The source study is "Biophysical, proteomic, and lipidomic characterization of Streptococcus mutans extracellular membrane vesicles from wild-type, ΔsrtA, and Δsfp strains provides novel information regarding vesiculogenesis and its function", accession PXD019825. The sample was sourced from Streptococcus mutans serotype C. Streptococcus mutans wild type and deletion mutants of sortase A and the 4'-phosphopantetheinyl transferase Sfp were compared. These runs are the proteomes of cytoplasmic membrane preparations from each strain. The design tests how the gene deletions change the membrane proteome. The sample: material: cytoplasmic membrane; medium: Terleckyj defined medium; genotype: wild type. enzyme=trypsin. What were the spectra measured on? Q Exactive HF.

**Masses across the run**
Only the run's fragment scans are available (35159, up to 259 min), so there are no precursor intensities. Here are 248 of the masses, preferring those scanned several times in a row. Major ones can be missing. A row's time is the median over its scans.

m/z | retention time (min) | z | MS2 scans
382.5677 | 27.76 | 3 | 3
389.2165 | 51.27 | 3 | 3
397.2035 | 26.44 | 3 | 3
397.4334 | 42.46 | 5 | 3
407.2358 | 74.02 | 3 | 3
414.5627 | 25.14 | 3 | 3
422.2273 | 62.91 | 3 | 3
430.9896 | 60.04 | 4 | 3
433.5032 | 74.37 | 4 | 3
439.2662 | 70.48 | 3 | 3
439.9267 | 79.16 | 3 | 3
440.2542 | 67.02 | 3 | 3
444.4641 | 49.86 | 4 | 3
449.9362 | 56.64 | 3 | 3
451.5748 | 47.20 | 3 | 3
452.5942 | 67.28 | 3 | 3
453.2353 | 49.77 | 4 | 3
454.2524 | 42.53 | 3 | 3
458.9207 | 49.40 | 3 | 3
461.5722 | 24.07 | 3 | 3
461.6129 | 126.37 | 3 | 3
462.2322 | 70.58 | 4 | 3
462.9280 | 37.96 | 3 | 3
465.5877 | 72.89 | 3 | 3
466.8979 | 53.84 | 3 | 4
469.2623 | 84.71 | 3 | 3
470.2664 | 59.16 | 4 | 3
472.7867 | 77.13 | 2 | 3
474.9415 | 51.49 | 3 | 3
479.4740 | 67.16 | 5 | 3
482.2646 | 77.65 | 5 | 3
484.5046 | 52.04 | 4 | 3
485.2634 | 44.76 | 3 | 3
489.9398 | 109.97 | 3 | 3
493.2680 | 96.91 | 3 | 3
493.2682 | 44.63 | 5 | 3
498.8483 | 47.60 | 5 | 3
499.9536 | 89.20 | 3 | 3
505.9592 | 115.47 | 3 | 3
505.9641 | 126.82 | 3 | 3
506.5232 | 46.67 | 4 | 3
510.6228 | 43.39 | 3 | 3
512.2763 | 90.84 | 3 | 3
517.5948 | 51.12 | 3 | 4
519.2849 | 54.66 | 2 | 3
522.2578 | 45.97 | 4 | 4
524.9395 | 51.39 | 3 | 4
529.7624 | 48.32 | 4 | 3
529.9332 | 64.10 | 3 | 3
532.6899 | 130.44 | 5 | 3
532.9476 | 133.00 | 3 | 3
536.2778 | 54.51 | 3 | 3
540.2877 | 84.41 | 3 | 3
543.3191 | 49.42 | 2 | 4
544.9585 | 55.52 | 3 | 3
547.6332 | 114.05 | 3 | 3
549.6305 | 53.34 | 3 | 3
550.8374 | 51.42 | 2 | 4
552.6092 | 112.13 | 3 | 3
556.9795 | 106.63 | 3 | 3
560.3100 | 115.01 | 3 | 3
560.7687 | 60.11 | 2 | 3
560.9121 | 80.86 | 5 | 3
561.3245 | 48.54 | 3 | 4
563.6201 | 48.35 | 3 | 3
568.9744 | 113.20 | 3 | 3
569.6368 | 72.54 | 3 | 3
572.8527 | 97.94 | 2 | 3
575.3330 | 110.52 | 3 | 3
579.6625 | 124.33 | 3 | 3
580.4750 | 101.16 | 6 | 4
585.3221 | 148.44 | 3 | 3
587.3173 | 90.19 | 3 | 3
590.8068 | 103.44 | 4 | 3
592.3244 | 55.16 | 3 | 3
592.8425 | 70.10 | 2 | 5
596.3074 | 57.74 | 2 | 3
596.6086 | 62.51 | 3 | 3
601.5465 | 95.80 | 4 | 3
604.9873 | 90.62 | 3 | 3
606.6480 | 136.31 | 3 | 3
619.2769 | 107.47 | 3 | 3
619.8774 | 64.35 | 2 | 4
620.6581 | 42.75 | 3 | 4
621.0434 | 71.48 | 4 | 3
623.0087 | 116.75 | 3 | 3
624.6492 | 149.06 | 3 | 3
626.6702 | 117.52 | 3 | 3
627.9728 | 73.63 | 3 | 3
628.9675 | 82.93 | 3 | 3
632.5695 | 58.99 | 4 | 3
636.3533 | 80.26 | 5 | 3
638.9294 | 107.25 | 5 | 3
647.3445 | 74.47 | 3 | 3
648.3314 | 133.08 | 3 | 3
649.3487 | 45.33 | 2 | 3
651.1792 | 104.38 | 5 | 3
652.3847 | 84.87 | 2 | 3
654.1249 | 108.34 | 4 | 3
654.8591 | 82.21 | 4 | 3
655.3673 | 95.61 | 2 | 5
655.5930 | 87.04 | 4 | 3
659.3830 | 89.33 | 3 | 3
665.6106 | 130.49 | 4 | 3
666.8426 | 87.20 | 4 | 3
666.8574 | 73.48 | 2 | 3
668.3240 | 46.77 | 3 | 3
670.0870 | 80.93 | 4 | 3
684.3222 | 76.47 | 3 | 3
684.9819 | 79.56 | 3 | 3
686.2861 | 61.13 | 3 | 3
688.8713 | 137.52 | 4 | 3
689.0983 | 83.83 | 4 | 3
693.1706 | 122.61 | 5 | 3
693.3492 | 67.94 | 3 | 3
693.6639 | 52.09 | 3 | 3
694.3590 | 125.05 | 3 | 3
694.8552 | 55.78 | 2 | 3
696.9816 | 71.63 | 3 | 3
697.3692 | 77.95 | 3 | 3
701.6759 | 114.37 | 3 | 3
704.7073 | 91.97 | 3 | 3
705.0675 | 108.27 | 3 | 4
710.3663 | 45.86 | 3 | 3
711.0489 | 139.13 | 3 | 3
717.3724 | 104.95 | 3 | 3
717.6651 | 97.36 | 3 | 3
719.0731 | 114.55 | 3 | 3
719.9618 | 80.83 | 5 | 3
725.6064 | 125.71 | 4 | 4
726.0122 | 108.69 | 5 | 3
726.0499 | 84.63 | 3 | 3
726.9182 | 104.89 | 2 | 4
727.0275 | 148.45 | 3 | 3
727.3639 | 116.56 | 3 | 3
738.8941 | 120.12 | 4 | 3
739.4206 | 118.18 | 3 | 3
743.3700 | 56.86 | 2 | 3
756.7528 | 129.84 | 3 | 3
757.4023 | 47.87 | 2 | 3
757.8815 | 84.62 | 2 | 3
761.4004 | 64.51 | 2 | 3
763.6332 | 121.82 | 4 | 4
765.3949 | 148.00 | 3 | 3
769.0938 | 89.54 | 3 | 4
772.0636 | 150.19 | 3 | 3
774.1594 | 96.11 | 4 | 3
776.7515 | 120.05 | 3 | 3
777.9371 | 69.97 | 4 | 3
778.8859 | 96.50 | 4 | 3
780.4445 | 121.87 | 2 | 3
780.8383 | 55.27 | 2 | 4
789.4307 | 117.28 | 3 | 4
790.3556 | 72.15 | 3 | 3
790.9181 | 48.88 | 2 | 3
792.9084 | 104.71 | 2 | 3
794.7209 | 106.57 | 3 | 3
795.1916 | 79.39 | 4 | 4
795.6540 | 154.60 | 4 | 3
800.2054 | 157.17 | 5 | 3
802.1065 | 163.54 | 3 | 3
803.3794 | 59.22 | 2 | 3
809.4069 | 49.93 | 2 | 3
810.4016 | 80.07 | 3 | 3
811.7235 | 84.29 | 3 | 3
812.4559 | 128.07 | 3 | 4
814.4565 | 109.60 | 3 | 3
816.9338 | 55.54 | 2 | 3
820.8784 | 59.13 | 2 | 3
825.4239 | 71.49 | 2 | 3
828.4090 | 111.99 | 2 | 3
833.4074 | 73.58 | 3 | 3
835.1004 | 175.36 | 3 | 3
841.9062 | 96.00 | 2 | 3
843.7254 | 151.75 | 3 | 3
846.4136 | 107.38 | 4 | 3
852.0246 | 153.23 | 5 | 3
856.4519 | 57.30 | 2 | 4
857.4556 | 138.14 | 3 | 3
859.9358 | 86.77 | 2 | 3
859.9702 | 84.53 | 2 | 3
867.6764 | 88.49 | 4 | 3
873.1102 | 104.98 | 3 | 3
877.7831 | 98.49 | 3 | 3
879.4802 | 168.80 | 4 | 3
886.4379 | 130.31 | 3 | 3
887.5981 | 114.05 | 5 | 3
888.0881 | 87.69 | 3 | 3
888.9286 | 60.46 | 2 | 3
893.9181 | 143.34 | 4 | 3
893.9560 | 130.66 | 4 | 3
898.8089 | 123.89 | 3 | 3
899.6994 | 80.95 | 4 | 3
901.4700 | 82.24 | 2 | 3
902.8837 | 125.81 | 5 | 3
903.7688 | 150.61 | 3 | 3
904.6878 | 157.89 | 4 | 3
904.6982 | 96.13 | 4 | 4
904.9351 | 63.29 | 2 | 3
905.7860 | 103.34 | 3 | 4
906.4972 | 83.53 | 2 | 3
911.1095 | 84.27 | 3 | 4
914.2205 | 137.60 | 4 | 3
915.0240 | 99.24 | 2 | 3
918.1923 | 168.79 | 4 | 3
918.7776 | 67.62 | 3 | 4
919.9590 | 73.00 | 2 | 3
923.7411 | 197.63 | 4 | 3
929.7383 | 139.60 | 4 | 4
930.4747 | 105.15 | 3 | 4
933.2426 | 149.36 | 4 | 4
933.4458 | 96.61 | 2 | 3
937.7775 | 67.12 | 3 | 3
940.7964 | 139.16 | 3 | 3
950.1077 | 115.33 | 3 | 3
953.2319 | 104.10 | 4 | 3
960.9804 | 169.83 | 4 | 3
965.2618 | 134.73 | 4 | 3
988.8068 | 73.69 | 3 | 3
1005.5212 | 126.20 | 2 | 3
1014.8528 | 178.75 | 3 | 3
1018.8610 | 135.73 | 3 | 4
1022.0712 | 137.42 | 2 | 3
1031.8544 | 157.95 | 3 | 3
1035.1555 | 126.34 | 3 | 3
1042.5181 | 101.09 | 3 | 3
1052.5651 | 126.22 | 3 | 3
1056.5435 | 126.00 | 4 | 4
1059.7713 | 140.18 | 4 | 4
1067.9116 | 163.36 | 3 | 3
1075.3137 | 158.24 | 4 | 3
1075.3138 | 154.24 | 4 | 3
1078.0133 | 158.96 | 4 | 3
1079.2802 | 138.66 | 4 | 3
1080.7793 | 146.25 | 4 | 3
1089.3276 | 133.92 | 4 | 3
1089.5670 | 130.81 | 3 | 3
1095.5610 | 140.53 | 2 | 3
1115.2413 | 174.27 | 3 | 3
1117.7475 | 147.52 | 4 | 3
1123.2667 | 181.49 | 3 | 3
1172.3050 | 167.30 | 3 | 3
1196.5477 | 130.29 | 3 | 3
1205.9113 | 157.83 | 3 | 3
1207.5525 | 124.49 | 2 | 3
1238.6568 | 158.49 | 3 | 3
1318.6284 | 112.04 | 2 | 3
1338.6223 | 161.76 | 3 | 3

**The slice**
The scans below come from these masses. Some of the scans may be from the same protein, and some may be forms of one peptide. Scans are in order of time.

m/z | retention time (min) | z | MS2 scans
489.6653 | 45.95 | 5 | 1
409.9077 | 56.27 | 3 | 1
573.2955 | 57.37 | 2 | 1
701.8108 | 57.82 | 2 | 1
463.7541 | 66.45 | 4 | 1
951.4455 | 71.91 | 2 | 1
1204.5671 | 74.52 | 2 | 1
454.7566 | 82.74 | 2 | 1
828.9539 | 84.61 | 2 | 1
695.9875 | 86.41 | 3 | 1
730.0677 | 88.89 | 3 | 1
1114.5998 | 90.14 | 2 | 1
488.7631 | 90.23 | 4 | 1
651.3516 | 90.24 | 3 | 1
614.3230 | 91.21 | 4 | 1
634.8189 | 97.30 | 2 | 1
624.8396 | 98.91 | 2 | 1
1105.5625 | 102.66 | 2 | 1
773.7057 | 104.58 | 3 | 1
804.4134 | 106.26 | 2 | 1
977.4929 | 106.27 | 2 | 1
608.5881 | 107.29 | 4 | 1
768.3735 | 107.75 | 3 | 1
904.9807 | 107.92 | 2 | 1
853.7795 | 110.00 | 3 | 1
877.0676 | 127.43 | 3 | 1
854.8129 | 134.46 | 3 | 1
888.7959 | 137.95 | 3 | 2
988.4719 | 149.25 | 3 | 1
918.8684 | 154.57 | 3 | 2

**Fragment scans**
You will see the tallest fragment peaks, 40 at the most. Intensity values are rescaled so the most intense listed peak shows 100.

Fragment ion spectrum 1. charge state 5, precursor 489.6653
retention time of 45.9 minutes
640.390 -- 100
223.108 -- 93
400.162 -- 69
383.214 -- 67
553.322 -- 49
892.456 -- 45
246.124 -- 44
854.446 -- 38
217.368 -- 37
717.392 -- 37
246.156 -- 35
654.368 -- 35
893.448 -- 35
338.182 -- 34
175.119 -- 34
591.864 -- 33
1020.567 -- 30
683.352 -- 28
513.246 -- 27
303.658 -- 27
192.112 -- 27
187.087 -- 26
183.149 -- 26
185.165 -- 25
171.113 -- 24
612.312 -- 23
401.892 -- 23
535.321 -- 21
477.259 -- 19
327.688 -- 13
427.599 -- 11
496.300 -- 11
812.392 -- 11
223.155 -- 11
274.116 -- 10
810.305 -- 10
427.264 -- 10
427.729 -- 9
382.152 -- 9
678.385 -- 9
Fragment ions: 640.390 -> y12^2+ | 591.864 -> y11^2+ | 171.113 -> b2 | 535.321 -> y10^2+ | 427.599 -> y12^3+ iso1 | 427.264 -> y12^3+
Proposed peptides:
- AVEM(+15.99)DRFN(+0.98)GKPLISRPVAEGIK (possible)

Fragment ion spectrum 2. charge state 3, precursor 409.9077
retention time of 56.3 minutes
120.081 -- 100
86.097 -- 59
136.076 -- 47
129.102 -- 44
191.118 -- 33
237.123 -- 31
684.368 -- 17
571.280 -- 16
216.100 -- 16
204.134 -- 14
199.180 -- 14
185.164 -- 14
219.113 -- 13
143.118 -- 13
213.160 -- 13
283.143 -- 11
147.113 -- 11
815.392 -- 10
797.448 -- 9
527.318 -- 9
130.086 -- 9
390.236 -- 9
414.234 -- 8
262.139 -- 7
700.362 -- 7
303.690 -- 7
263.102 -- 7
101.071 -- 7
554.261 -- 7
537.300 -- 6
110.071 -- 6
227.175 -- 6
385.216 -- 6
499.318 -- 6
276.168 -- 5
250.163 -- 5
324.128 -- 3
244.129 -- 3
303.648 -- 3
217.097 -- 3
Fragment ions: 120.081 -> immonium F | 86.097 -> immonium L/I | 129.102 -> y1-H2O | 204.134 -> y2 | 147.113 -> y1 | 130.086 -> y1-NH3 | 244.129 -> y3-NH3
Proposed peptides:
- KGFFARLFGGK (unlikely)
Probable co-eluting peptide: TYFDYFKDK [z=3] - 262.139 -> y2 | 390.236 -> y3 | 537.300 -> y4 | 700.362 -> y5 | 815.392 -> y6

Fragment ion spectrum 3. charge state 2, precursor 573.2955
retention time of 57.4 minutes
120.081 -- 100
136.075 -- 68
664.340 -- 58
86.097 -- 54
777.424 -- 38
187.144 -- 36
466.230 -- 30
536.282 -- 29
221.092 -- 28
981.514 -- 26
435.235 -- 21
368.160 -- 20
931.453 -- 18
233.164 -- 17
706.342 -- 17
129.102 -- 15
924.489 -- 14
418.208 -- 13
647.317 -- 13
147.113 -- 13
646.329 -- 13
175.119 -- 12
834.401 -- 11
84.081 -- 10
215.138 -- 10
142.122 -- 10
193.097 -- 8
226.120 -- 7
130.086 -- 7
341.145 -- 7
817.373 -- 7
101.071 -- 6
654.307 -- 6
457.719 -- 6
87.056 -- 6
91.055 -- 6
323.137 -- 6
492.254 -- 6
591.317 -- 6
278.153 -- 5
Fragment ions: 86.097 -> immonium L/I | 187.144 -> a2 | 466.230 -> y8^2+ | 931.453 -> y8 | 706.342 -> y6 | 129.102 -> y1-H2O | 147.113 -> y1 | 834.401 -> y7 | 84.081 -> immonium K-NH3 | 215.138 -> b2 | 130.086 -> y1-NH3 | 341.145 -> PQD internal | 817.373 -> y7-NH3 | 101.071 -> immonium Q | 654.307 -> PQDLEA internal | 457.719 -> y8-NH3^2+ | 591.317 -> y5 | 278.153 -> y2
Proposed peptides:
- LTPQDLEAMK (confident)
Probable co-eluting peptide: YGFIQTPYR [z=2] - 175.119 -> y1 | 221.092 -> b2 | 368.160 -> b3 | 435.235 -> y3 | 536.282 -> y4 | 664.340 -> y5 | 777.424 -> y6 | 924.489 -> y7 | 981.514 -> y8

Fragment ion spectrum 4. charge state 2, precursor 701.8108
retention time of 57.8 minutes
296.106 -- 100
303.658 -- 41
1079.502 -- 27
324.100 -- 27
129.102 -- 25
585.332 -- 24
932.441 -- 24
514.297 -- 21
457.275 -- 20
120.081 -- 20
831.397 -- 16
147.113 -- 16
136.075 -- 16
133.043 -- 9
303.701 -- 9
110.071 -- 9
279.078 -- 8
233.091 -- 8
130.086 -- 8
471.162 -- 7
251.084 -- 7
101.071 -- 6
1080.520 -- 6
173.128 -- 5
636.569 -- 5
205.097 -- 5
Fragment ions: 296.106 -> a2 | 1079.502 -> y10 | 324.100 -> b2 | 129.102 -> y1-H2O | 585.332 -> y6 | 932.441 -> y9 | 514.297 -> y5 | 457.275 -> y4 | 120.081 -> immonium F | 831.397 -> y8 | 147.113 -> y1 | 136.075 -> immonium Y | 133.043 -> a1 | 130.086 -> y1-NH3 | 471.162 -> b3
Proposed peptides:
- C(+57.02)YFTMDAGPNVK (confident)

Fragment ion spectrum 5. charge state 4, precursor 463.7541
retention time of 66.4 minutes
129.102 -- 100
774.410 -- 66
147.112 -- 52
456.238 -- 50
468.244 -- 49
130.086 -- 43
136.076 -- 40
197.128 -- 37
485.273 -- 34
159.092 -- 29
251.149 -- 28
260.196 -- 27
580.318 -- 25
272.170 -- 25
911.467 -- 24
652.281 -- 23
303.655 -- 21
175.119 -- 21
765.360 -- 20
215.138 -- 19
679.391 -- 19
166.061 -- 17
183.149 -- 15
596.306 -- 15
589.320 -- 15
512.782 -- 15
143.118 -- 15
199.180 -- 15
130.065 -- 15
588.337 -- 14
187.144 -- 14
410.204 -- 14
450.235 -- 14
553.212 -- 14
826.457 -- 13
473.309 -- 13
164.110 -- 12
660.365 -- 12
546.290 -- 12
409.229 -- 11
Fragment ions: 129.102 -> y1-H2O | 774.410 -> y6 | 147.112 -> y1 | 456.238 -> y7^2+ | 468.244 -> b4-H2O | 130.086 -> y1-NH3 | 485.273 -> LKDQ internal | 159.092 -> immonium W | 251.149 -> IH internal | 260.196 -> y2 | 911.467 -> y7 | 215.138 -> a2 | 596.306 -> b5-H2O | 512.782 -> y8^2+ | 588.337 -> y5 | 553.212 -> HWDN internal | 473.309 -> y4
Proposed peptides:
- ELKDQTIIHWDNVIK (confident)

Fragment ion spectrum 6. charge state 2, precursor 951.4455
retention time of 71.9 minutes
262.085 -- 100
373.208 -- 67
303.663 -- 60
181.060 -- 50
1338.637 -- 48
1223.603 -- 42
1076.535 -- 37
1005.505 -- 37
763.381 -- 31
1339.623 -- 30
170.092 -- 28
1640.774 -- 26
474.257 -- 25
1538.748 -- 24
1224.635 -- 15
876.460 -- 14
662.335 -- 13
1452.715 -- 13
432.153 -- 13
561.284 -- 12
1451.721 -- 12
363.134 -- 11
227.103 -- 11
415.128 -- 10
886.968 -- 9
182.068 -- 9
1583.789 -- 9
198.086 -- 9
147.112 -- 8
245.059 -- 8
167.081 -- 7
Fragment ions: no ion series assigned
Proposed peptides: no peptide assigned
Seems to contain ions of: NM(+15.99)TSLDFAEITTSTPEK [z=2] - 147.112 -> y1 | 262.085 -> b2 | 363.134 -> b3 | 373.208 -> y3 | 474.257 -> y4 | 561.284 -> y5 | 662.335 -> y6 | 763.381 -> y7 | 1005.505 -> y9 | 1338.637 -> y12 | 1451.721 -> y13

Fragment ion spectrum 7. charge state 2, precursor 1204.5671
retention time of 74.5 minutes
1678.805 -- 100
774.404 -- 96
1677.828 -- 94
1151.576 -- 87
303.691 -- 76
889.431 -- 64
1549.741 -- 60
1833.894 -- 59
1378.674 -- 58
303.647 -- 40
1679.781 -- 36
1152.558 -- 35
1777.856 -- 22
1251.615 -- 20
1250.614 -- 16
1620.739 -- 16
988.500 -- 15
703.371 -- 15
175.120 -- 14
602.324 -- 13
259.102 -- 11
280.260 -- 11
Fragment ions: no ion series assigned
Proposed peptides: unassigned
Seems to contain ions of: SGNPSMGVGAGNGAVYVDATANLER [z=2] - 175.120 -> y1 | 259.102 -> b3 | 602.324 -> y5 | 703.371 -> y6 | 988.500 -> y9 | 1151.576 -> y10 | 1677.828 -> y17

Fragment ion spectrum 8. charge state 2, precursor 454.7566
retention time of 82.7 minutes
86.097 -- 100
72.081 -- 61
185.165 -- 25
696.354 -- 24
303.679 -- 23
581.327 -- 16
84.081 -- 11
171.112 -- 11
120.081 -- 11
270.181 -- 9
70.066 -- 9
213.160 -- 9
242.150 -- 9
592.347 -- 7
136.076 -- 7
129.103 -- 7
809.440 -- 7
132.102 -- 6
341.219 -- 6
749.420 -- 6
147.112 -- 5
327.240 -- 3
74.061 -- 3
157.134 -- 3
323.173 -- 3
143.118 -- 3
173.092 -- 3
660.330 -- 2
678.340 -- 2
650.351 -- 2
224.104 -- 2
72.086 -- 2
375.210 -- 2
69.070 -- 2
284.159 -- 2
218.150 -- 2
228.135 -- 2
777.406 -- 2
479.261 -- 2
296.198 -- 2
Fragment ions: 86.097 -> immonium L/I | 72.081 -> immonium V | 185.165 -> a2 | 696.354 -> y6 | 581.327 -> y5 | 84.081 -> immonium K-NH3 | 213.160 -> b2 | 136.076 -> immonium Y | 129.103 -> y1-H2O | 147.112 -> y1 | 678.340 -> y6-H2O | 218.150 -> y2 | 777.406 -> y7-H2O
Proposed peptides:
- IVDSYIAK (confident)

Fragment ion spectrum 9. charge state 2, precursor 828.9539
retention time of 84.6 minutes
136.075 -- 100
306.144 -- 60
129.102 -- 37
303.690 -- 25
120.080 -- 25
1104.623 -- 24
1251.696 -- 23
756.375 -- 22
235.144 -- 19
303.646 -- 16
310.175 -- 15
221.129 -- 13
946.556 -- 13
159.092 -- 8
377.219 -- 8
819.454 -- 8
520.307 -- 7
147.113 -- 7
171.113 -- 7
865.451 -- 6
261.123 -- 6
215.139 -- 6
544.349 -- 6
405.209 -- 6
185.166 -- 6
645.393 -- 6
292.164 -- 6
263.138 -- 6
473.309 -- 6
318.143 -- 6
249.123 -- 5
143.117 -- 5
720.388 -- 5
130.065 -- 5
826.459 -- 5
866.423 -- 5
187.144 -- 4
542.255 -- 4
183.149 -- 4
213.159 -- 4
Fragment ions: 136.075 -> immonium Y | 306.144 -> b3 | 129.102 -> y1-H2O | 120.080 -> immonium F | 1104.623 -> y12 | 1251.696 -> y13 | 235.144 -> YV-CO internal | 946.556 -> y10 | 377.219 -> a4 | 819.454 -> precursor-H2O^2+ | 147.113 -> y1 | 215.139 -> TL internal | 544.349 -> y6 | 405.209 -> b4 | 645.393 -> y7 | 263.138 -> YV internal | 473.309 -> y5 | 187.144 -> TL-CO internal
Proposed peptides:
- AAYVFGTSTLTAAALAK picked at isotope +1 (confident)

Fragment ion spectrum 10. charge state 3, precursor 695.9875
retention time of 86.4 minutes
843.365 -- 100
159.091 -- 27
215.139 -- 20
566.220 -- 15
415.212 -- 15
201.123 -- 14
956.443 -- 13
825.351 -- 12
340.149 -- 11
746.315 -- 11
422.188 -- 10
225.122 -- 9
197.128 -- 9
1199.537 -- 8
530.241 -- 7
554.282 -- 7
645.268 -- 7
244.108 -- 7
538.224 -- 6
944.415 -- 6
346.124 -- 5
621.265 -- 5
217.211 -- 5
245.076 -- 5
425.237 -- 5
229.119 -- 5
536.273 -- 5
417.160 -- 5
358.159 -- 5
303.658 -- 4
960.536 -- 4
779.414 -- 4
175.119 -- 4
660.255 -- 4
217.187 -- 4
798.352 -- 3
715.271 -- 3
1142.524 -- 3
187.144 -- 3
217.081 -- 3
Fragment ions: 843.365 -> y7 | 159.091 -> immonium W | 215.139 -> a2 | 566.220 -> PTDDH internal | 415.212 -> y3 | 201.123 -> LD-CO internal | 956.443 -> y8 | 825.351 -> y7-H2O | 340.149 -> b3-H2O | 746.315 -> y6 | 422.188 -> y7^2+ | 225.122 -> b2-H2O | 1199.537 -> y10 | 530.241 -> y4 | 554.282 -> b5-H2O | 645.268 -> y5 | 244.108 -> GW internal | 944.415 -> b9 | 346.124 -> TDE internal | 245.076 -> DE internal | 229.119 -> LD internal | 417.160 -> TDEA internal | 358.159 -> b3 | 798.352 -> b7-H2O | 1142.524 -> y9 | 217.081 -> TD internal
Proposed peptides:
- ELDITDEAGWIPTDDHMK (confident)

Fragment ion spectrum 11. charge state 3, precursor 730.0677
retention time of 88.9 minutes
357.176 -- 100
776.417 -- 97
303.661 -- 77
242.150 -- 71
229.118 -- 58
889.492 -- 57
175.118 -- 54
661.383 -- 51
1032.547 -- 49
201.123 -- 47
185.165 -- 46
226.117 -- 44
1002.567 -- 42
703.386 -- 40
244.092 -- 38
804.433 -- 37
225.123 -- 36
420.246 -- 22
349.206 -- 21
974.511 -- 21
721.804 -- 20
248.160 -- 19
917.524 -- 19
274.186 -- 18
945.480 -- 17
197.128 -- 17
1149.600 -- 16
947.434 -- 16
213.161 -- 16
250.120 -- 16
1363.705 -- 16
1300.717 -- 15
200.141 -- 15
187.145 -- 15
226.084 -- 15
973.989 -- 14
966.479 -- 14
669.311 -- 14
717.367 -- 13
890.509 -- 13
Fragment ions: 357.176 -> b3 | 776.417 -> y7 | 242.150 -> b2 | 229.118 -> DL internal | 889.492 -> y8 | 661.383 -> y6 | 201.123 -> DL-CO internal | 1002.567 -> y9 | 244.092 -> QD internal | 225.123 -> b2-NH3 | 420.246 -> y4 | 349.206 -> y3 | 248.160 -> y2 | 1149.600 -> y10 | 1363.705 -> y12
Proposed peptides:
- IQDLLNKDVM(+15.99)LLDLQATTK (confident)

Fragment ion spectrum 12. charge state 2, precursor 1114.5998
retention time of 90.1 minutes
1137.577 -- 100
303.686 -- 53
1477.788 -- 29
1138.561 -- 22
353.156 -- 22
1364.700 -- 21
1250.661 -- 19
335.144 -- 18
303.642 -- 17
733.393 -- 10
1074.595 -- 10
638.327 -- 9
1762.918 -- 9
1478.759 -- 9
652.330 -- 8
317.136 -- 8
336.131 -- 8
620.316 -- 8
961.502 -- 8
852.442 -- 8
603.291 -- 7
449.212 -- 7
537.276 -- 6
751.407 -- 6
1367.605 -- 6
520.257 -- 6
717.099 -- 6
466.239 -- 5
Fragment ions: 1137.577 -> y10 | 1477.788 -> y13 | 353.156 -> b3 | 1364.700 -> y12 | 1250.661 -> y11 | 335.144 -> b3-H2O | 733.393 -> b7-H2O | 1074.595 -> b10-NH3 | 638.327 -> b6 | 652.330 -> y5 | 336.131 -> b3-NH3 | 620.316 -> b6-H2O | 961.502 -> b9-NH3 | 852.442 -> y7 | 449.212 -> b4-NH3 | 537.276 -> b5 | 751.407 -> b7 | 520.257 -> b5-NH3 | 466.239 -> b4
Proposed peptides:
- QSHLATILNIPTSSLNEYVK (confident)

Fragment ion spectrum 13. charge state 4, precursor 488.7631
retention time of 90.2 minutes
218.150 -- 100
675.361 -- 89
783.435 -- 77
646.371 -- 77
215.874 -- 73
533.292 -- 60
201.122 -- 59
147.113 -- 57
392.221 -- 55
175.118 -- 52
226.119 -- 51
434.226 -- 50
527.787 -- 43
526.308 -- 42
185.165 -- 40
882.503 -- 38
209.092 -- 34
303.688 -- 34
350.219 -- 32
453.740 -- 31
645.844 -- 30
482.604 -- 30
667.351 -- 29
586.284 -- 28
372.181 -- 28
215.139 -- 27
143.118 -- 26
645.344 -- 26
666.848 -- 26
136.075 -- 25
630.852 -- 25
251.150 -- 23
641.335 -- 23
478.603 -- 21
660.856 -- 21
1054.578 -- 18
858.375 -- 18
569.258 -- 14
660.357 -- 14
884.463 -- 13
Fragment ions: 218.150 -> y2 | 783.435 -> y7 | 646.371 -> y6 | 533.292 -> y5 | 201.122 -> y2-NH3 | 147.113 -> y1 | 392.221 -> y7^2+ | 434.226 -> y4 | 882.503 -> y8 | 350.219 -> IVH internal | 586.284 -> b5 | 251.150 -> HL internal | 569.258 -> b5-NH3
Proposed peptides:
- VNKEDLEEIVHLVSEAK (confident)

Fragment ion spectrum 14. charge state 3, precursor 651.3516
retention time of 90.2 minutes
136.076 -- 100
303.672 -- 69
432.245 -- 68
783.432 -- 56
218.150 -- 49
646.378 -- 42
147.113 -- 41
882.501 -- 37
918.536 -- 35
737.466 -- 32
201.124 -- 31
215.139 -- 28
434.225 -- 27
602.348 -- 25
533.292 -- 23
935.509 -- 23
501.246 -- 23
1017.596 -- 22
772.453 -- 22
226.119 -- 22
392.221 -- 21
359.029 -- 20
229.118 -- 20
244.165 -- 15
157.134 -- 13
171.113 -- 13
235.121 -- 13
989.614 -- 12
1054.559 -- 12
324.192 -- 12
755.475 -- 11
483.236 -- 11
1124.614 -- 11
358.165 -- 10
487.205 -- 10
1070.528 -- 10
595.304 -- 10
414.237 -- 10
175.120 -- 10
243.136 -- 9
Same neutral mass as scan 13, in a different charge state and at about the same time. The peaks in common include scan 13's y1, y2, y4, y5, y6, y7, y7^2+ and y8.
Fragment ions: 783.432 -> y7 | 218.150 -> y2 | 646.378 -> y6 | 147.113 -> y1 | 882.501 -> y8 | 201.124 -> y2-NH3 | 434.225 -> y4 | 533.292 -> y5 | 392.221 -> y7^2+ | 487.205 -> EDLE internal | 1070.528 -> b9
Proposed peptides:
- VNKEDLEEIVHLVSEAK (confident)
Probable co-eluting peptide: RVVVSLTYVYGIGLPTSK [z=3] - 432.245 -> y4 | 602.348 -> y6 | 755.475 -> b7 | 772.453 -> y8 | 918.536 -> b8

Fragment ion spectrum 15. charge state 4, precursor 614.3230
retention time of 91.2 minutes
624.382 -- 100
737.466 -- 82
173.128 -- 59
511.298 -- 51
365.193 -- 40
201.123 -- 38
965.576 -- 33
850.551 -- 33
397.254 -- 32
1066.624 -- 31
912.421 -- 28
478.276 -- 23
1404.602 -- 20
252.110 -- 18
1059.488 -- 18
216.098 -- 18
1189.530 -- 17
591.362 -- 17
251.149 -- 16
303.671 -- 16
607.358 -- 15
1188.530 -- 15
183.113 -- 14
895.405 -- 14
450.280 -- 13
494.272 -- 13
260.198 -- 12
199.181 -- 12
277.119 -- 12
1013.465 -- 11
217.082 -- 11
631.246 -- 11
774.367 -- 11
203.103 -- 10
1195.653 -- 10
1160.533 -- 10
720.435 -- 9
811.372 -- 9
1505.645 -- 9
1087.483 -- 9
Fragment ions: 624.382 -> y5 | 737.466 -> y6 | 173.128 -> a2 | 511.298 -> y4 | 365.193 -> INH internal | 201.123 -> b2 | 965.576 -> y8 | 850.551 -> y7 | 397.254 -> y3 | 1066.624 -> y9 | 478.276 -> LINH internal | 252.110 -> NH internal | 216.098 -> TN internal | 251.149 -> HL internal | 607.358 -> y5-NH3 | 183.113 -> b2-H2O | 494.272 -> y4-NH3 | 260.198 -> y2 | 277.119 -> FE internal | 217.082 -> TD internal | 203.103 -> TT internal | 720.435 -> y6-NH3
Proposed peptides:
- VTTNYDHPLAFETDLLINHLK (confident)

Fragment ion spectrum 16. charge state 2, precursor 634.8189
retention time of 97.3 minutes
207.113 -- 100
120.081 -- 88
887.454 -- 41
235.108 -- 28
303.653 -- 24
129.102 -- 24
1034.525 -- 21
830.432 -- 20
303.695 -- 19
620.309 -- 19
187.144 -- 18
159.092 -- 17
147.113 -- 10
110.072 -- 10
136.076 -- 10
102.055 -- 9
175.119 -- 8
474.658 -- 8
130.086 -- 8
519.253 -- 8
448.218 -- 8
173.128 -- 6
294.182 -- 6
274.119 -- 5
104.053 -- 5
Fragment ions: 207.113 -> a2 | 120.081 -> immonium F | 887.454 -> y8 | 235.108 -> b2 | 129.102 -> y1-H2O | 1034.525 -> y9 | 830.432 -> y7 | 620.309 -> y5 | 159.092 -> immonium W | 147.113 -> y1 | 130.086 -> y1-NH3 | 519.253 -> y4 | 448.218 -> y3
Proposed peptides:
- SFFGPLTAWDK (confident)

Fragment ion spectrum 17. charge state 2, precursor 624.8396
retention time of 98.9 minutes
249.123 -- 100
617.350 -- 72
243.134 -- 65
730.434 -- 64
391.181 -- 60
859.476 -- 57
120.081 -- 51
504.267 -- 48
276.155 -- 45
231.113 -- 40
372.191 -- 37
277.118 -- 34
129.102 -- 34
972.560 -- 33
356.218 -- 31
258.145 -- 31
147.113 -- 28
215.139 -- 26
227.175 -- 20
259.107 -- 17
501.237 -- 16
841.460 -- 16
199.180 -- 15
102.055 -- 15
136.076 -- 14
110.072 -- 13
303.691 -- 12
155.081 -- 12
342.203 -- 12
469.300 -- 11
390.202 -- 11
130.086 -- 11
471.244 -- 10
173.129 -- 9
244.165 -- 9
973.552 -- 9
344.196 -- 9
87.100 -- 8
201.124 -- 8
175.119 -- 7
Fragment ions: 249.123 -> a2 | 617.350 -> y5 | 243.134 -> LE internal | 730.434 -> y6 | 391.181 -> y3 | 859.476 -> y7 | 120.081 -> immonium F | 504.267 -> y4 | 276.155 -> y2 | 372.191 -> b3-H2O | 277.118 -> b2 | 129.102 -> y1-H2O | 972.560 -> y8 | 356.218 -> LEI internal | 258.145 -> y2-H2O | 147.113 -> y1 | 215.139 -> LE-CO internal | 227.175 -> IL internal | 259.107 -> b2-H2O | 501.237 -> b4-H2O | 841.460 -> y7-H2O | 199.180 -> IL-CO internal | 102.055 -> a1 | 342.203 -> LID internal | 469.300 -> LEIL internal | 390.202 -> b3 | 130.086 -> y1-NH3 | 471.244 -> LIDE internal
Proposed peptides:
- EFLEILIDEK (confident)

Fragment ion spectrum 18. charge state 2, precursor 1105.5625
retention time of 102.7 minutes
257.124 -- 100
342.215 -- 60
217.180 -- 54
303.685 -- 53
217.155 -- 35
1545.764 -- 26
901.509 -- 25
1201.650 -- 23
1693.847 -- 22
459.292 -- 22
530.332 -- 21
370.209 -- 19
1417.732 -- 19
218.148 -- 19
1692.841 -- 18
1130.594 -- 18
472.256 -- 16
Fragment ions: 257.124 -> b3 | 342.215 -> a4 | 1545.764 -> y14 | 901.509 -> y8 | 1201.650 -> y11 | 1693.847 -> y15 iso1 | 459.292 -> y4 | 530.332 -> y5 | 370.209 -> b4 | 218.148 -> y2 | 1692.841 -> y15 | 1130.594 -> y10
Proposed peptides:
- AANIFFETNATQEELAQIAK picked at isotope +1 (confident)

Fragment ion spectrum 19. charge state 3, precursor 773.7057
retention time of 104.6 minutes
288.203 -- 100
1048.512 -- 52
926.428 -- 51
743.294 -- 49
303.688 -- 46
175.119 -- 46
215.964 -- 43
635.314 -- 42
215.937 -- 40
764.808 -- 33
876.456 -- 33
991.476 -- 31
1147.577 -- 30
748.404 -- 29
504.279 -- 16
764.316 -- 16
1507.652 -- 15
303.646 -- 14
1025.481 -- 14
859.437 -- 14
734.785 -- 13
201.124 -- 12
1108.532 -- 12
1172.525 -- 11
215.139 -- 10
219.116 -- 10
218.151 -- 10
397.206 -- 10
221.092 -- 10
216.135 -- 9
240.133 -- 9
Fragment ions: 288.203 -> y2 | 1048.512 -> y9 | 926.428 -> b8 | 175.119 -> y1 | 635.314 -> y5 | 876.456 -> y7 | 991.476 -> y8 | 1147.577 -> y10 | 748.404 -> y6 | 504.279 -> y4 | 1025.481 -> b9 | 859.437 -> y7-NH3 | 1108.532 -> b10-CH4SO | 1172.525 -> b10 | 221.092 -> b2 | 216.135 -> SK internal
Proposed peptides:
- YGFSKDEVVM(+15.99)VGDQLMTDIR (confident)

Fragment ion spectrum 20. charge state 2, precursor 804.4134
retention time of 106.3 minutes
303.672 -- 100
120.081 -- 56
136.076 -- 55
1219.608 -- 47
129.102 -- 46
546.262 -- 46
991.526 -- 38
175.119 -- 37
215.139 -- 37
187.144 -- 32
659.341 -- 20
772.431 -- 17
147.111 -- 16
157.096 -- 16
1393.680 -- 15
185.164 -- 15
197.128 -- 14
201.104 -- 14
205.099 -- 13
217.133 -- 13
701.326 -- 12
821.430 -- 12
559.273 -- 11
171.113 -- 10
Fragment ions: 1219.608 -> y11 | 129.102 -> y1-H2O | 991.526 -> y9 | 215.139 -> b2 | 187.144 -> a2 | 147.111 -> y1 | 1393.680 -> y13 | 197.128 -> b2-H2O | 821.430 -> y7
Proposed peptides:
- ITSSPMGLMVMEALK (probable)

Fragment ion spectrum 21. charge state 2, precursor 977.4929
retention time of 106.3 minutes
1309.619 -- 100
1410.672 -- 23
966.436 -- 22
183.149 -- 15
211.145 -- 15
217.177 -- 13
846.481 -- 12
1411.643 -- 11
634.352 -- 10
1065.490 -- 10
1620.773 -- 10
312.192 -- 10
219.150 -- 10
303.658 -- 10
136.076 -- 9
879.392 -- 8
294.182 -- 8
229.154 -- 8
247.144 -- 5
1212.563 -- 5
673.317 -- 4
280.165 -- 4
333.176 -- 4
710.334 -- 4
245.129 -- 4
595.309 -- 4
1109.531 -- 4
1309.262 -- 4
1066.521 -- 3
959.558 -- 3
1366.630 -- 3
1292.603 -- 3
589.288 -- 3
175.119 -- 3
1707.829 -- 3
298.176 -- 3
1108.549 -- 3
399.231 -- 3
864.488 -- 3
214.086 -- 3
Fragment ions: 1309.619 -> y10 | 1410.672 -> y11 | 966.436 -> y7 | 183.149 -> PI-CO internal | 211.145 -> PI internal | 1065.490 -> y8 | 312.192 -> PIT internal | 219.150 -> a2 | 136.076 -> immonium Y | 879.392 -> y6 | 294.182 -> PIT-H2O internal | 247.144 -> b2 | 1212.563 -> y9 | 280.165 -> SPI-H2O internal | 245.129 -> PF internal | 1292.603 -> y10-NH3 | 175.119 -> y1 | 1707.829 -> y14 | 298.176 -> SPI internal
Proposed peptides:
- VFSPITPFVSTYYNYR (confident)

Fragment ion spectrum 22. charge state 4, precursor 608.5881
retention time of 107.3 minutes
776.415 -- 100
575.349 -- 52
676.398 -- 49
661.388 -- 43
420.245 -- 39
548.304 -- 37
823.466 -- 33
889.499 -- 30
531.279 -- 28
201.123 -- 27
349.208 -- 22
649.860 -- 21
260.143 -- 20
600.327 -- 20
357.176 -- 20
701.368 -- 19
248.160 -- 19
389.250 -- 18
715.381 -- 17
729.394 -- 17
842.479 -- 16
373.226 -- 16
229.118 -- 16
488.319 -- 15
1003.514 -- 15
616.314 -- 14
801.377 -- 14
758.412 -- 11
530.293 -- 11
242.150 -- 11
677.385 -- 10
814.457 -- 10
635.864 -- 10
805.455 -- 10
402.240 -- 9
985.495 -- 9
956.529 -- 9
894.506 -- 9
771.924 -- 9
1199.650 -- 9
Relative to scan 11, this peptide measures about 243.14 Da heavier. Recurring here: that scan's y2, y3, y4, y6, y7 and y8.
Fragment ions: 776.415 -> y7 | 661.388 -> y6 | 420.245 -> y4 | 548.304 -> y5 | 889.499 -> y8 | 531.279 -> y5-NH3 | 201.123 -> DL-CO internal | 349.208 -> y3 | 649.860 -> b11^2+ | 260.143 -> b2 | 600.327 -> b10^2+ | 357.176 -> IQD internal | 248.160 -> y2 | 715.381 -> b12^2+ | 729.394 -> b6 | 842.479 -> b7 | 373.226 -> b3 | 229.118 -> DL internal | 616.314 -> b5 | 530.293 -> y5-H2O | 242.150 -> IQ internal | 956.529 -> b8 | 771.924 -> b13^2+ | 1199.650 -> b10
Proposed peptides:
- MKIQDLLNKDVMLLDLQATTK (confident)
Probable co-eluting peptide: EADIKFDLAFTSVLTR [z=3] - 389.250 -> y3 | 488.319 -> y4 | 575.349 -> y5 | 676.398 -> y6 | 823.466 -> y7 | 894.506 -> y8 | 1003.514 -> b9

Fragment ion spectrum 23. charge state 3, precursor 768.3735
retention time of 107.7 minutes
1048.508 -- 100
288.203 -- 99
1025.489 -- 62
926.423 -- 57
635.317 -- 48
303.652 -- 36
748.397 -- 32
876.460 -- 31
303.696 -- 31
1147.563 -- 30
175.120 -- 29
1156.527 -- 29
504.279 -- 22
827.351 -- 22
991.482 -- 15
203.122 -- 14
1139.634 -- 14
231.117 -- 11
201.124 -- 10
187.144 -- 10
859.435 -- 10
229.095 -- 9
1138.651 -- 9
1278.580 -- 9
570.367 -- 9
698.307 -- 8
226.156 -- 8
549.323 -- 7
Compared with scan 19, the neutral mass is about 16.00 Da lighter. Recurring here: that scan's y2, y4, y5, y6, y7, y8, y9 and y10. Shifted by that mass: scan 19's b10 to 1156.527.
Fragment ions: 1048.508 -> y9 | 288.203 -> y2 | 1025.489 -> b9 | 926.423 -> b8 | 635.317 -> y5 | 748.397 -> y6 | 876.460 -> y7 | 1147.563 -> y10 | 175.120 -> y1 | 1156.527 -> b10 | 504.279 -> y4 | 827.351 -> b7 | 991.482 -> y8 | 203.122 -> VM-CO internal | 231.117 -> VM internal | 859.435 -> y7-NH3 | 698.307 -> b6
Proposed peptides:
- YGFSKDEVVMVGDQLMTDIR (confident)

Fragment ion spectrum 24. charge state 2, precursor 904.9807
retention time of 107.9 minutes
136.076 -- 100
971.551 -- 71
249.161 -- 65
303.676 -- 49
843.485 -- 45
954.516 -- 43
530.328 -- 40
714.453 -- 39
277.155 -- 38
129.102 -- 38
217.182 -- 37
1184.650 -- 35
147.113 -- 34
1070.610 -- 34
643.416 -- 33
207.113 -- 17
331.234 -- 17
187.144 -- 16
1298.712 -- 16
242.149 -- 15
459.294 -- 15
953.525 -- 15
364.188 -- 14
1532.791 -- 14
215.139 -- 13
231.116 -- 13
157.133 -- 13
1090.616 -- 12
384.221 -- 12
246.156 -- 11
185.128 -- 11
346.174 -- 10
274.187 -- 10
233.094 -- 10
Fragment ions: 136.076 -> immonium Y | 971.551 -> y9 | 249.161 -> a2 | 843.485 -> y8 | 954.516 -> y9-NH3 | 530.328 -> y5 | 714.453 -> y7 | 277.155 -> b2 | 129.102 -> y1-H2O | 1184.650 -> y11 | 147.113 -> y1 | 1070.610 -> y10 | 643.416 -> y6 | 331.234 -> y3 | 1298.712 -> y12 | 459.294 -> y4 | 953.525 -> y9-H2O | 364.188 -> b3 | 1532.791 -> y14 | 157.133 -> AL-CO internal | 384.221 -> ALAQ internal | 185.128 -> AL internal | 346.174 -> b3-H2O
Proposed peptides:
- IYSFNNVQEALAQAIK (confident)

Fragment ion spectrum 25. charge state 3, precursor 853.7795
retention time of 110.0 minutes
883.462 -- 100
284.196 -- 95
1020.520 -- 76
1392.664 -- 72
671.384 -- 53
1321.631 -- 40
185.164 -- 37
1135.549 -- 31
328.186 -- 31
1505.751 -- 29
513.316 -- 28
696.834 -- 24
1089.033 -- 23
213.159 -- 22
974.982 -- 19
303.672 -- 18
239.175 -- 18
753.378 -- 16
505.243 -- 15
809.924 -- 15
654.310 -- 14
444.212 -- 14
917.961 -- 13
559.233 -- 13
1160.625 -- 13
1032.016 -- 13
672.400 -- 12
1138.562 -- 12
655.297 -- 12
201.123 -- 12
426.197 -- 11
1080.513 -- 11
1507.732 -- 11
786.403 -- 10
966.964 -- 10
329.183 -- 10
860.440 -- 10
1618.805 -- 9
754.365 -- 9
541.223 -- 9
Fragment ions: 883.462 -> y8 | 284.196 -> b3 | 1020.520 -> y9 | 1392.664 -> y12 | 671.384 -> y6 | 1321.631 -> y11 | 185.164 -> VL-CO internal | 1135.549 -> y10 | 328.186 -> LVD internal | 1505.751 -> y13 | 513.316 -> y4 | 696.834 -> y12^2+ | 1089.033 -> y19^2+ | 213.159 -> VL internal | 974.982 -> y17^2+ | 753.378 -> y13^2+ | 809.924 -> y14^2+ | 444.212 -> LDNT internal | 1138.562 -> y20^2+ | 1080.513 -> y19-NH3^2+ | 786.403 -> y7 | 329.183 -> NTL internal | 860.440 -> y15^2+
Proposed peptides:
- AVLVDLDNTLIAWDHPDGTPQLR (confident)

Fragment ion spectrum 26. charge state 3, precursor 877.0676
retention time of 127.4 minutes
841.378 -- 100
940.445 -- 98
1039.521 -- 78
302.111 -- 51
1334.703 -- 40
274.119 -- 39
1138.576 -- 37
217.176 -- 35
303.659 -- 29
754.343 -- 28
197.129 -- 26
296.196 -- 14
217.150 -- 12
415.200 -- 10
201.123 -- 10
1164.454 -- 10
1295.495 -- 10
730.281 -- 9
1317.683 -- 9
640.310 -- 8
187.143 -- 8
Fragment ions: 841.378 -> y7 | 940.445 -> y8 | 1039.521 -> y9 | 302.111 -> b2 | 1334.703 -> y12 | 274.119 -> a2 | 1138.576 -> y10 | 754.343 -> y6 | 197.129 -> PV internal | 296.196 -> PVV internal | 415.200 -> b3 | 1164.454 -> b10 | 1295.495 -> b11 | 730.281 -> b6-H2O | 1317.683 -> y12-NH3 | 640.310 -> y5
Proposed peptides:
- DWLDSMTEADMPVVVVSNNSYTR (probable)

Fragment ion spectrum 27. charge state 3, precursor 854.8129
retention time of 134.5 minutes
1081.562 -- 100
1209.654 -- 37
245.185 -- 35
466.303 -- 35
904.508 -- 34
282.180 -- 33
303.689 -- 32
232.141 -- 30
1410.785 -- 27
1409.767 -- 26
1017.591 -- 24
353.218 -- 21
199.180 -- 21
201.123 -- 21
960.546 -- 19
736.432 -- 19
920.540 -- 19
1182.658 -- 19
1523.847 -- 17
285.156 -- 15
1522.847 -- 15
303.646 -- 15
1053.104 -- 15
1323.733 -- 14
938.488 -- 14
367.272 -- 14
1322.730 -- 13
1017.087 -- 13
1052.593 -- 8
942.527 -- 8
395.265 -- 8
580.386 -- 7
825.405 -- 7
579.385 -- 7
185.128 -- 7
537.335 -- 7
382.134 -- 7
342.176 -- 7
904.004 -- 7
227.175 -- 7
Fragment ions: 1081.562 -> y9 | 1209.654 -> y10 | 232.141 -> y2 | 1409.767 -> y12 | 1017.591 -> y18^2+ iso1 | 201.123 -> b2 | 960.546 -> y17^2+ | 1523.847 -> y13 iso1 | 285.156 -> LGN internal | 1522.847 -> y13 | 1053.104 -> y19^2+ iso1 | 1323.733 -> y11 iso1 | 1322.730 -> y11 | 1017.087 -> y18^2+ | 1052.593 -> y19^2+ | 904.004 -> y16^2+
Proposed peptides:
- LSNGSALLGNLLSIKPILYFTDGR (probable)

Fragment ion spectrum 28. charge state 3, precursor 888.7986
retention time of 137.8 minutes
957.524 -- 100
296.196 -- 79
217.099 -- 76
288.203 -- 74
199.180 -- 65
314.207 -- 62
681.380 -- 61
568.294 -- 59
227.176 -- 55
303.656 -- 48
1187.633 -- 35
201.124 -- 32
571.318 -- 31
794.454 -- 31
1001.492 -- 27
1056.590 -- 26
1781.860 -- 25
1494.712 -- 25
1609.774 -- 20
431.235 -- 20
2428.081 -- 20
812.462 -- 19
Fragment ions: 957.524 -> y8 | 296.196 -> b3-H2O | 199.180 -> a2 | 314.207 -> b3 | 681.380 -> y6 | 568.294 -> y5 | 227.176 -> b2 | 1187.633 -> y10 | 201.124 -> IS internal | 794.454 -> y7 | 1056.590 -> y9 | 1781.860 -> y16 | 1609.774 -> y14 | 431.235 -> y4
Proposed peptides:
- LISIIDEVTADGSYMVYIIHANAR (probable)

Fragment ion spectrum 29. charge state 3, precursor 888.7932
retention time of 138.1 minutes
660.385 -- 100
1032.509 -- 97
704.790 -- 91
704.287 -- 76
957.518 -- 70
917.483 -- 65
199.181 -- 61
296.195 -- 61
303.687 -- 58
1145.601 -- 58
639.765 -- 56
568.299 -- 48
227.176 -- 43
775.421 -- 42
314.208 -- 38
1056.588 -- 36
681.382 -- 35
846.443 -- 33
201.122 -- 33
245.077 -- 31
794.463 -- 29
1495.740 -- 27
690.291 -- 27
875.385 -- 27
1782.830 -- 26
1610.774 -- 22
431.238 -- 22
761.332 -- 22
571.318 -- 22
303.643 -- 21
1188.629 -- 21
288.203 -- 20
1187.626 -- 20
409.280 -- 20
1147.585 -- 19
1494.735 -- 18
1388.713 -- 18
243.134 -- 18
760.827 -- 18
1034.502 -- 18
Same precursor as scan 28 and at about the same time. Recurring here: that scan's b3, y4, y5, y6, y7, y8, y9 and y10.
Fragment ions: 957.518 -> y8 | 199.181 -> a2 | 296.195 -> b3-H2O | 568.299 -> y5 | 227.176 -> b2 | 314.208 -> b3 | 1056.588 -> y9 | 681.382 -> y6 | 794.463 -> y7 | 1495.740 -> y13 iso1 | 431.238 -> y4 | 1188.629 -> y10 iso1 | 1187.626 -> y10 | 409.280 -> b4-H2O | 1494.735 -> y13
Proposed peptides:
- LISIIDEVTADGSYMVYIIHANAR (probable)

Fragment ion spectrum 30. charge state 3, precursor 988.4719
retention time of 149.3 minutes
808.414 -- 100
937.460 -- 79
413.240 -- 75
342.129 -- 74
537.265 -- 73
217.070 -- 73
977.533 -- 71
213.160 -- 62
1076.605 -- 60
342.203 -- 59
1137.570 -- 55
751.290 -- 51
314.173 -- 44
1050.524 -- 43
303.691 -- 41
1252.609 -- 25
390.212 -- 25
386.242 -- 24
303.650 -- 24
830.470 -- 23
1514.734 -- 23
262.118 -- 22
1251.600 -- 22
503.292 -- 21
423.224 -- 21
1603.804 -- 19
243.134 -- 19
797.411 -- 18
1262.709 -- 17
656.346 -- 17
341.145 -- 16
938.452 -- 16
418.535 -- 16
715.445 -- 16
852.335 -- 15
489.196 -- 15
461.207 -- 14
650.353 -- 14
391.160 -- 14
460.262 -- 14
Fragment ions: 808.414 -> y7 | 937.460 -> y8 | 413.240 -> b4 | 342.129 -> PED internal | 537.265 -> y4 | 213.160 -> b2 | 342.203 -> b3 | 1137.570 -> y10 | 751.290 -> PEDFFD internal | 314.173 -> IEA internal | 1252.609 -> y11 iso1 | 262.118 -> FN internal | 1251.600 -> y11 | 423.224 -> y3 | 243.134 -> IE internal | 797.411 -> b8-H2O | 489.196 -> PEDF internal | 650.353 -> y5 | 391.160 -> NFE internal
Proposed peptides:
- VIEALGMTPEDFFDFNSLEGTINFEK (probable)

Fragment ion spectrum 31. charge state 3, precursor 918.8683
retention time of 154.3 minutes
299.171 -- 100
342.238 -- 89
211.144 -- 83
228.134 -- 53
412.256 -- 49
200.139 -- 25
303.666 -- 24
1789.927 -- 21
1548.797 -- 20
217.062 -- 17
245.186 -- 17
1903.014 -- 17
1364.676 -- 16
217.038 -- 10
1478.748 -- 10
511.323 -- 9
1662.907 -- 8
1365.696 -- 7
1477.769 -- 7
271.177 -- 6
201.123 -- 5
Fragment ions: 299.171 -> b3 | 342.238 -> y3 | 211.144 -> IP internal | 228.134 -> b2 | 412.256 -> b4 | 200.139 -> a2 | 245.186 -> y2 | 511.323 -> b5 | 271.177 -> a3
Proposed peptides:
- NLAIVPFNGVIATHLGEGAIALGAIPII (possible)

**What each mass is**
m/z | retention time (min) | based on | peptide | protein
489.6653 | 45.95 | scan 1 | AVEM(+15.99)DRFN(+0.98)GKPLISRPVAEGIK (uncertain) | fxpC, if the peptide is right
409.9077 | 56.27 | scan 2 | KGFFARLFGGK (only a guess) | DUF536 domain-containing protein (A0AAX1K1N8), if the peptide is right
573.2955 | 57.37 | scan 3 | LTPQDLEAMK | Transcriptional regulator (A0A0H5BB73)
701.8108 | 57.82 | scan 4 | C(+57.02)YFTMDAGPNVK | mvaD
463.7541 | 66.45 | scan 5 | ELKDQTIIHWDNVIK | Transcriptional regulator (A0A0H5BB73)
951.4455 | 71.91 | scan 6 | unknown | -
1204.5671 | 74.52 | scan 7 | unknown | -
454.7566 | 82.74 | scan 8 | IVDSYIAK | Transcriptional regulator (A0A0H5BB73)
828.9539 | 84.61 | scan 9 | AAYVFGTSTLTAAALAK picked at isotope +1 | fxpC
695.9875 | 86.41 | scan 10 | ELDITDEAGWIPTDDHMK | trxB
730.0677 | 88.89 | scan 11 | IQDLLNKDVM(+15.99)LLDLQATTK | fxpC
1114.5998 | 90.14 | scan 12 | QSHLATILNIPTSSLNEYVK | Transcriptional regulator (A0A0H5BB73)
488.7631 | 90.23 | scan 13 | VNKEDLEEIVHLVSEAK | Oxidoreductase (Q8DUZ7)
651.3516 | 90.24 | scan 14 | VNKEDLEEIVHLVSEAK | Oxidoreductase (Q8DUZ7)
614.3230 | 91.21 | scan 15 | VTTNYDHPLAFETDLLINHLK | udk
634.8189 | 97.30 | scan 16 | SFFGPLTAWDK | mvaD
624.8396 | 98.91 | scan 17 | EFLEILIDEK | DUF536 domain-containing protein (A0AAX1K1N8)
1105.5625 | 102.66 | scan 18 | AANIFFETNATQEELAQIAK picked at isotope +1 | mvaD
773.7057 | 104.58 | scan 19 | YGFSKDEVVM(+15.99)VGDQLMTDIR | Hydrolase (Q8DSI3)
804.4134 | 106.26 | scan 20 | ITSSPMGLMVMEALK | DegV family protein (A0AAX1K4C3)
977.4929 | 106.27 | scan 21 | VFSPITPFVSTYYNYR | SMU_988
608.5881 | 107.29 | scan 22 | MKIQDLLNKDVMLLDLQATTK | fxpC
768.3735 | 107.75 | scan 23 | YGFSKDEVVMVGDQLMTDIR | Hydrolase (Q8DSI3)
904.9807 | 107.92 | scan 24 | IYSFNNVQEALAQAIK | Oxidoreductase (Q8DUZ7)
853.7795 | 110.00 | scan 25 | AVLVDLDNTLIAWDHPDGTPQLR | Hydrolase (Q8DSI3)
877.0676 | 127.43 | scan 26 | DWLDSMTEADMPVVVVSNNSYTR | Hydrolase (Q8DSI3)
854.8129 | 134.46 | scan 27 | LSNGSALLGNLLSIKPILYFTDGR | DegV family protein (A0AAX1K4C3)
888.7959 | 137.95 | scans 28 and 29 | LISIIDEVTADGSYMVYIIHANAR | DegV family protein (A0AAX1K4C3)
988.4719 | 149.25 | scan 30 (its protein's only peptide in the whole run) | VIEALGMTPEDFFDFNSLEGTINFEK | Transcriptional regulator (Q8DWC8) (rests on one peptide)
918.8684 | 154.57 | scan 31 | NLAIVPFNGVIATHLGEGAIALGAIPII (uncertain) | DegV family protein (A0AAX1K4C3), if the peptide is right

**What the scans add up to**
- Scans 3, 5, 8 and 12: 4 peptides of Transcriptional regulator (A0A0H5BB73). These scans cover residues 6-15, 32-51 and 146-168 of its 297 residues.
- Scans 4, 16 and 18: 3 peptides of diphosphomevalonate decarboxylase (mvaD, A0AAX1K4V9). These scans cover residues 116-135, 144-154 and 270-281 of its 310 residues.
- Scans 9, 11 and 22: 3 peptides of IIABC fructose/xylitol-PTS (fxpC, Q8KWT9). These scans cover residues 1-21 and 511-527 of its 655 residues. Scan 1 may belong here too.
- Scans 13, 14 and 24: 2 peptides of Oxidoreductase (SMU_728, Q8DUZ7). These scans cover residues 244-260 and 268-283 of its 294 residues.
- Scans 19, 23, 25 and 26: 3 peptides of Hydrolase (SMU_1802c, Q8DSI3). These scans cover residues 30-75 and 106-125 of its 175 residues.
- Scans 20, 27, 28 and 29: 3 peptides of DegV family protein (IGS65_003665, A0AAX1K4C3). These scans cover residues 119-133, 173-196 and 213-236 of its 281 residues. Scan 31 may belong here too.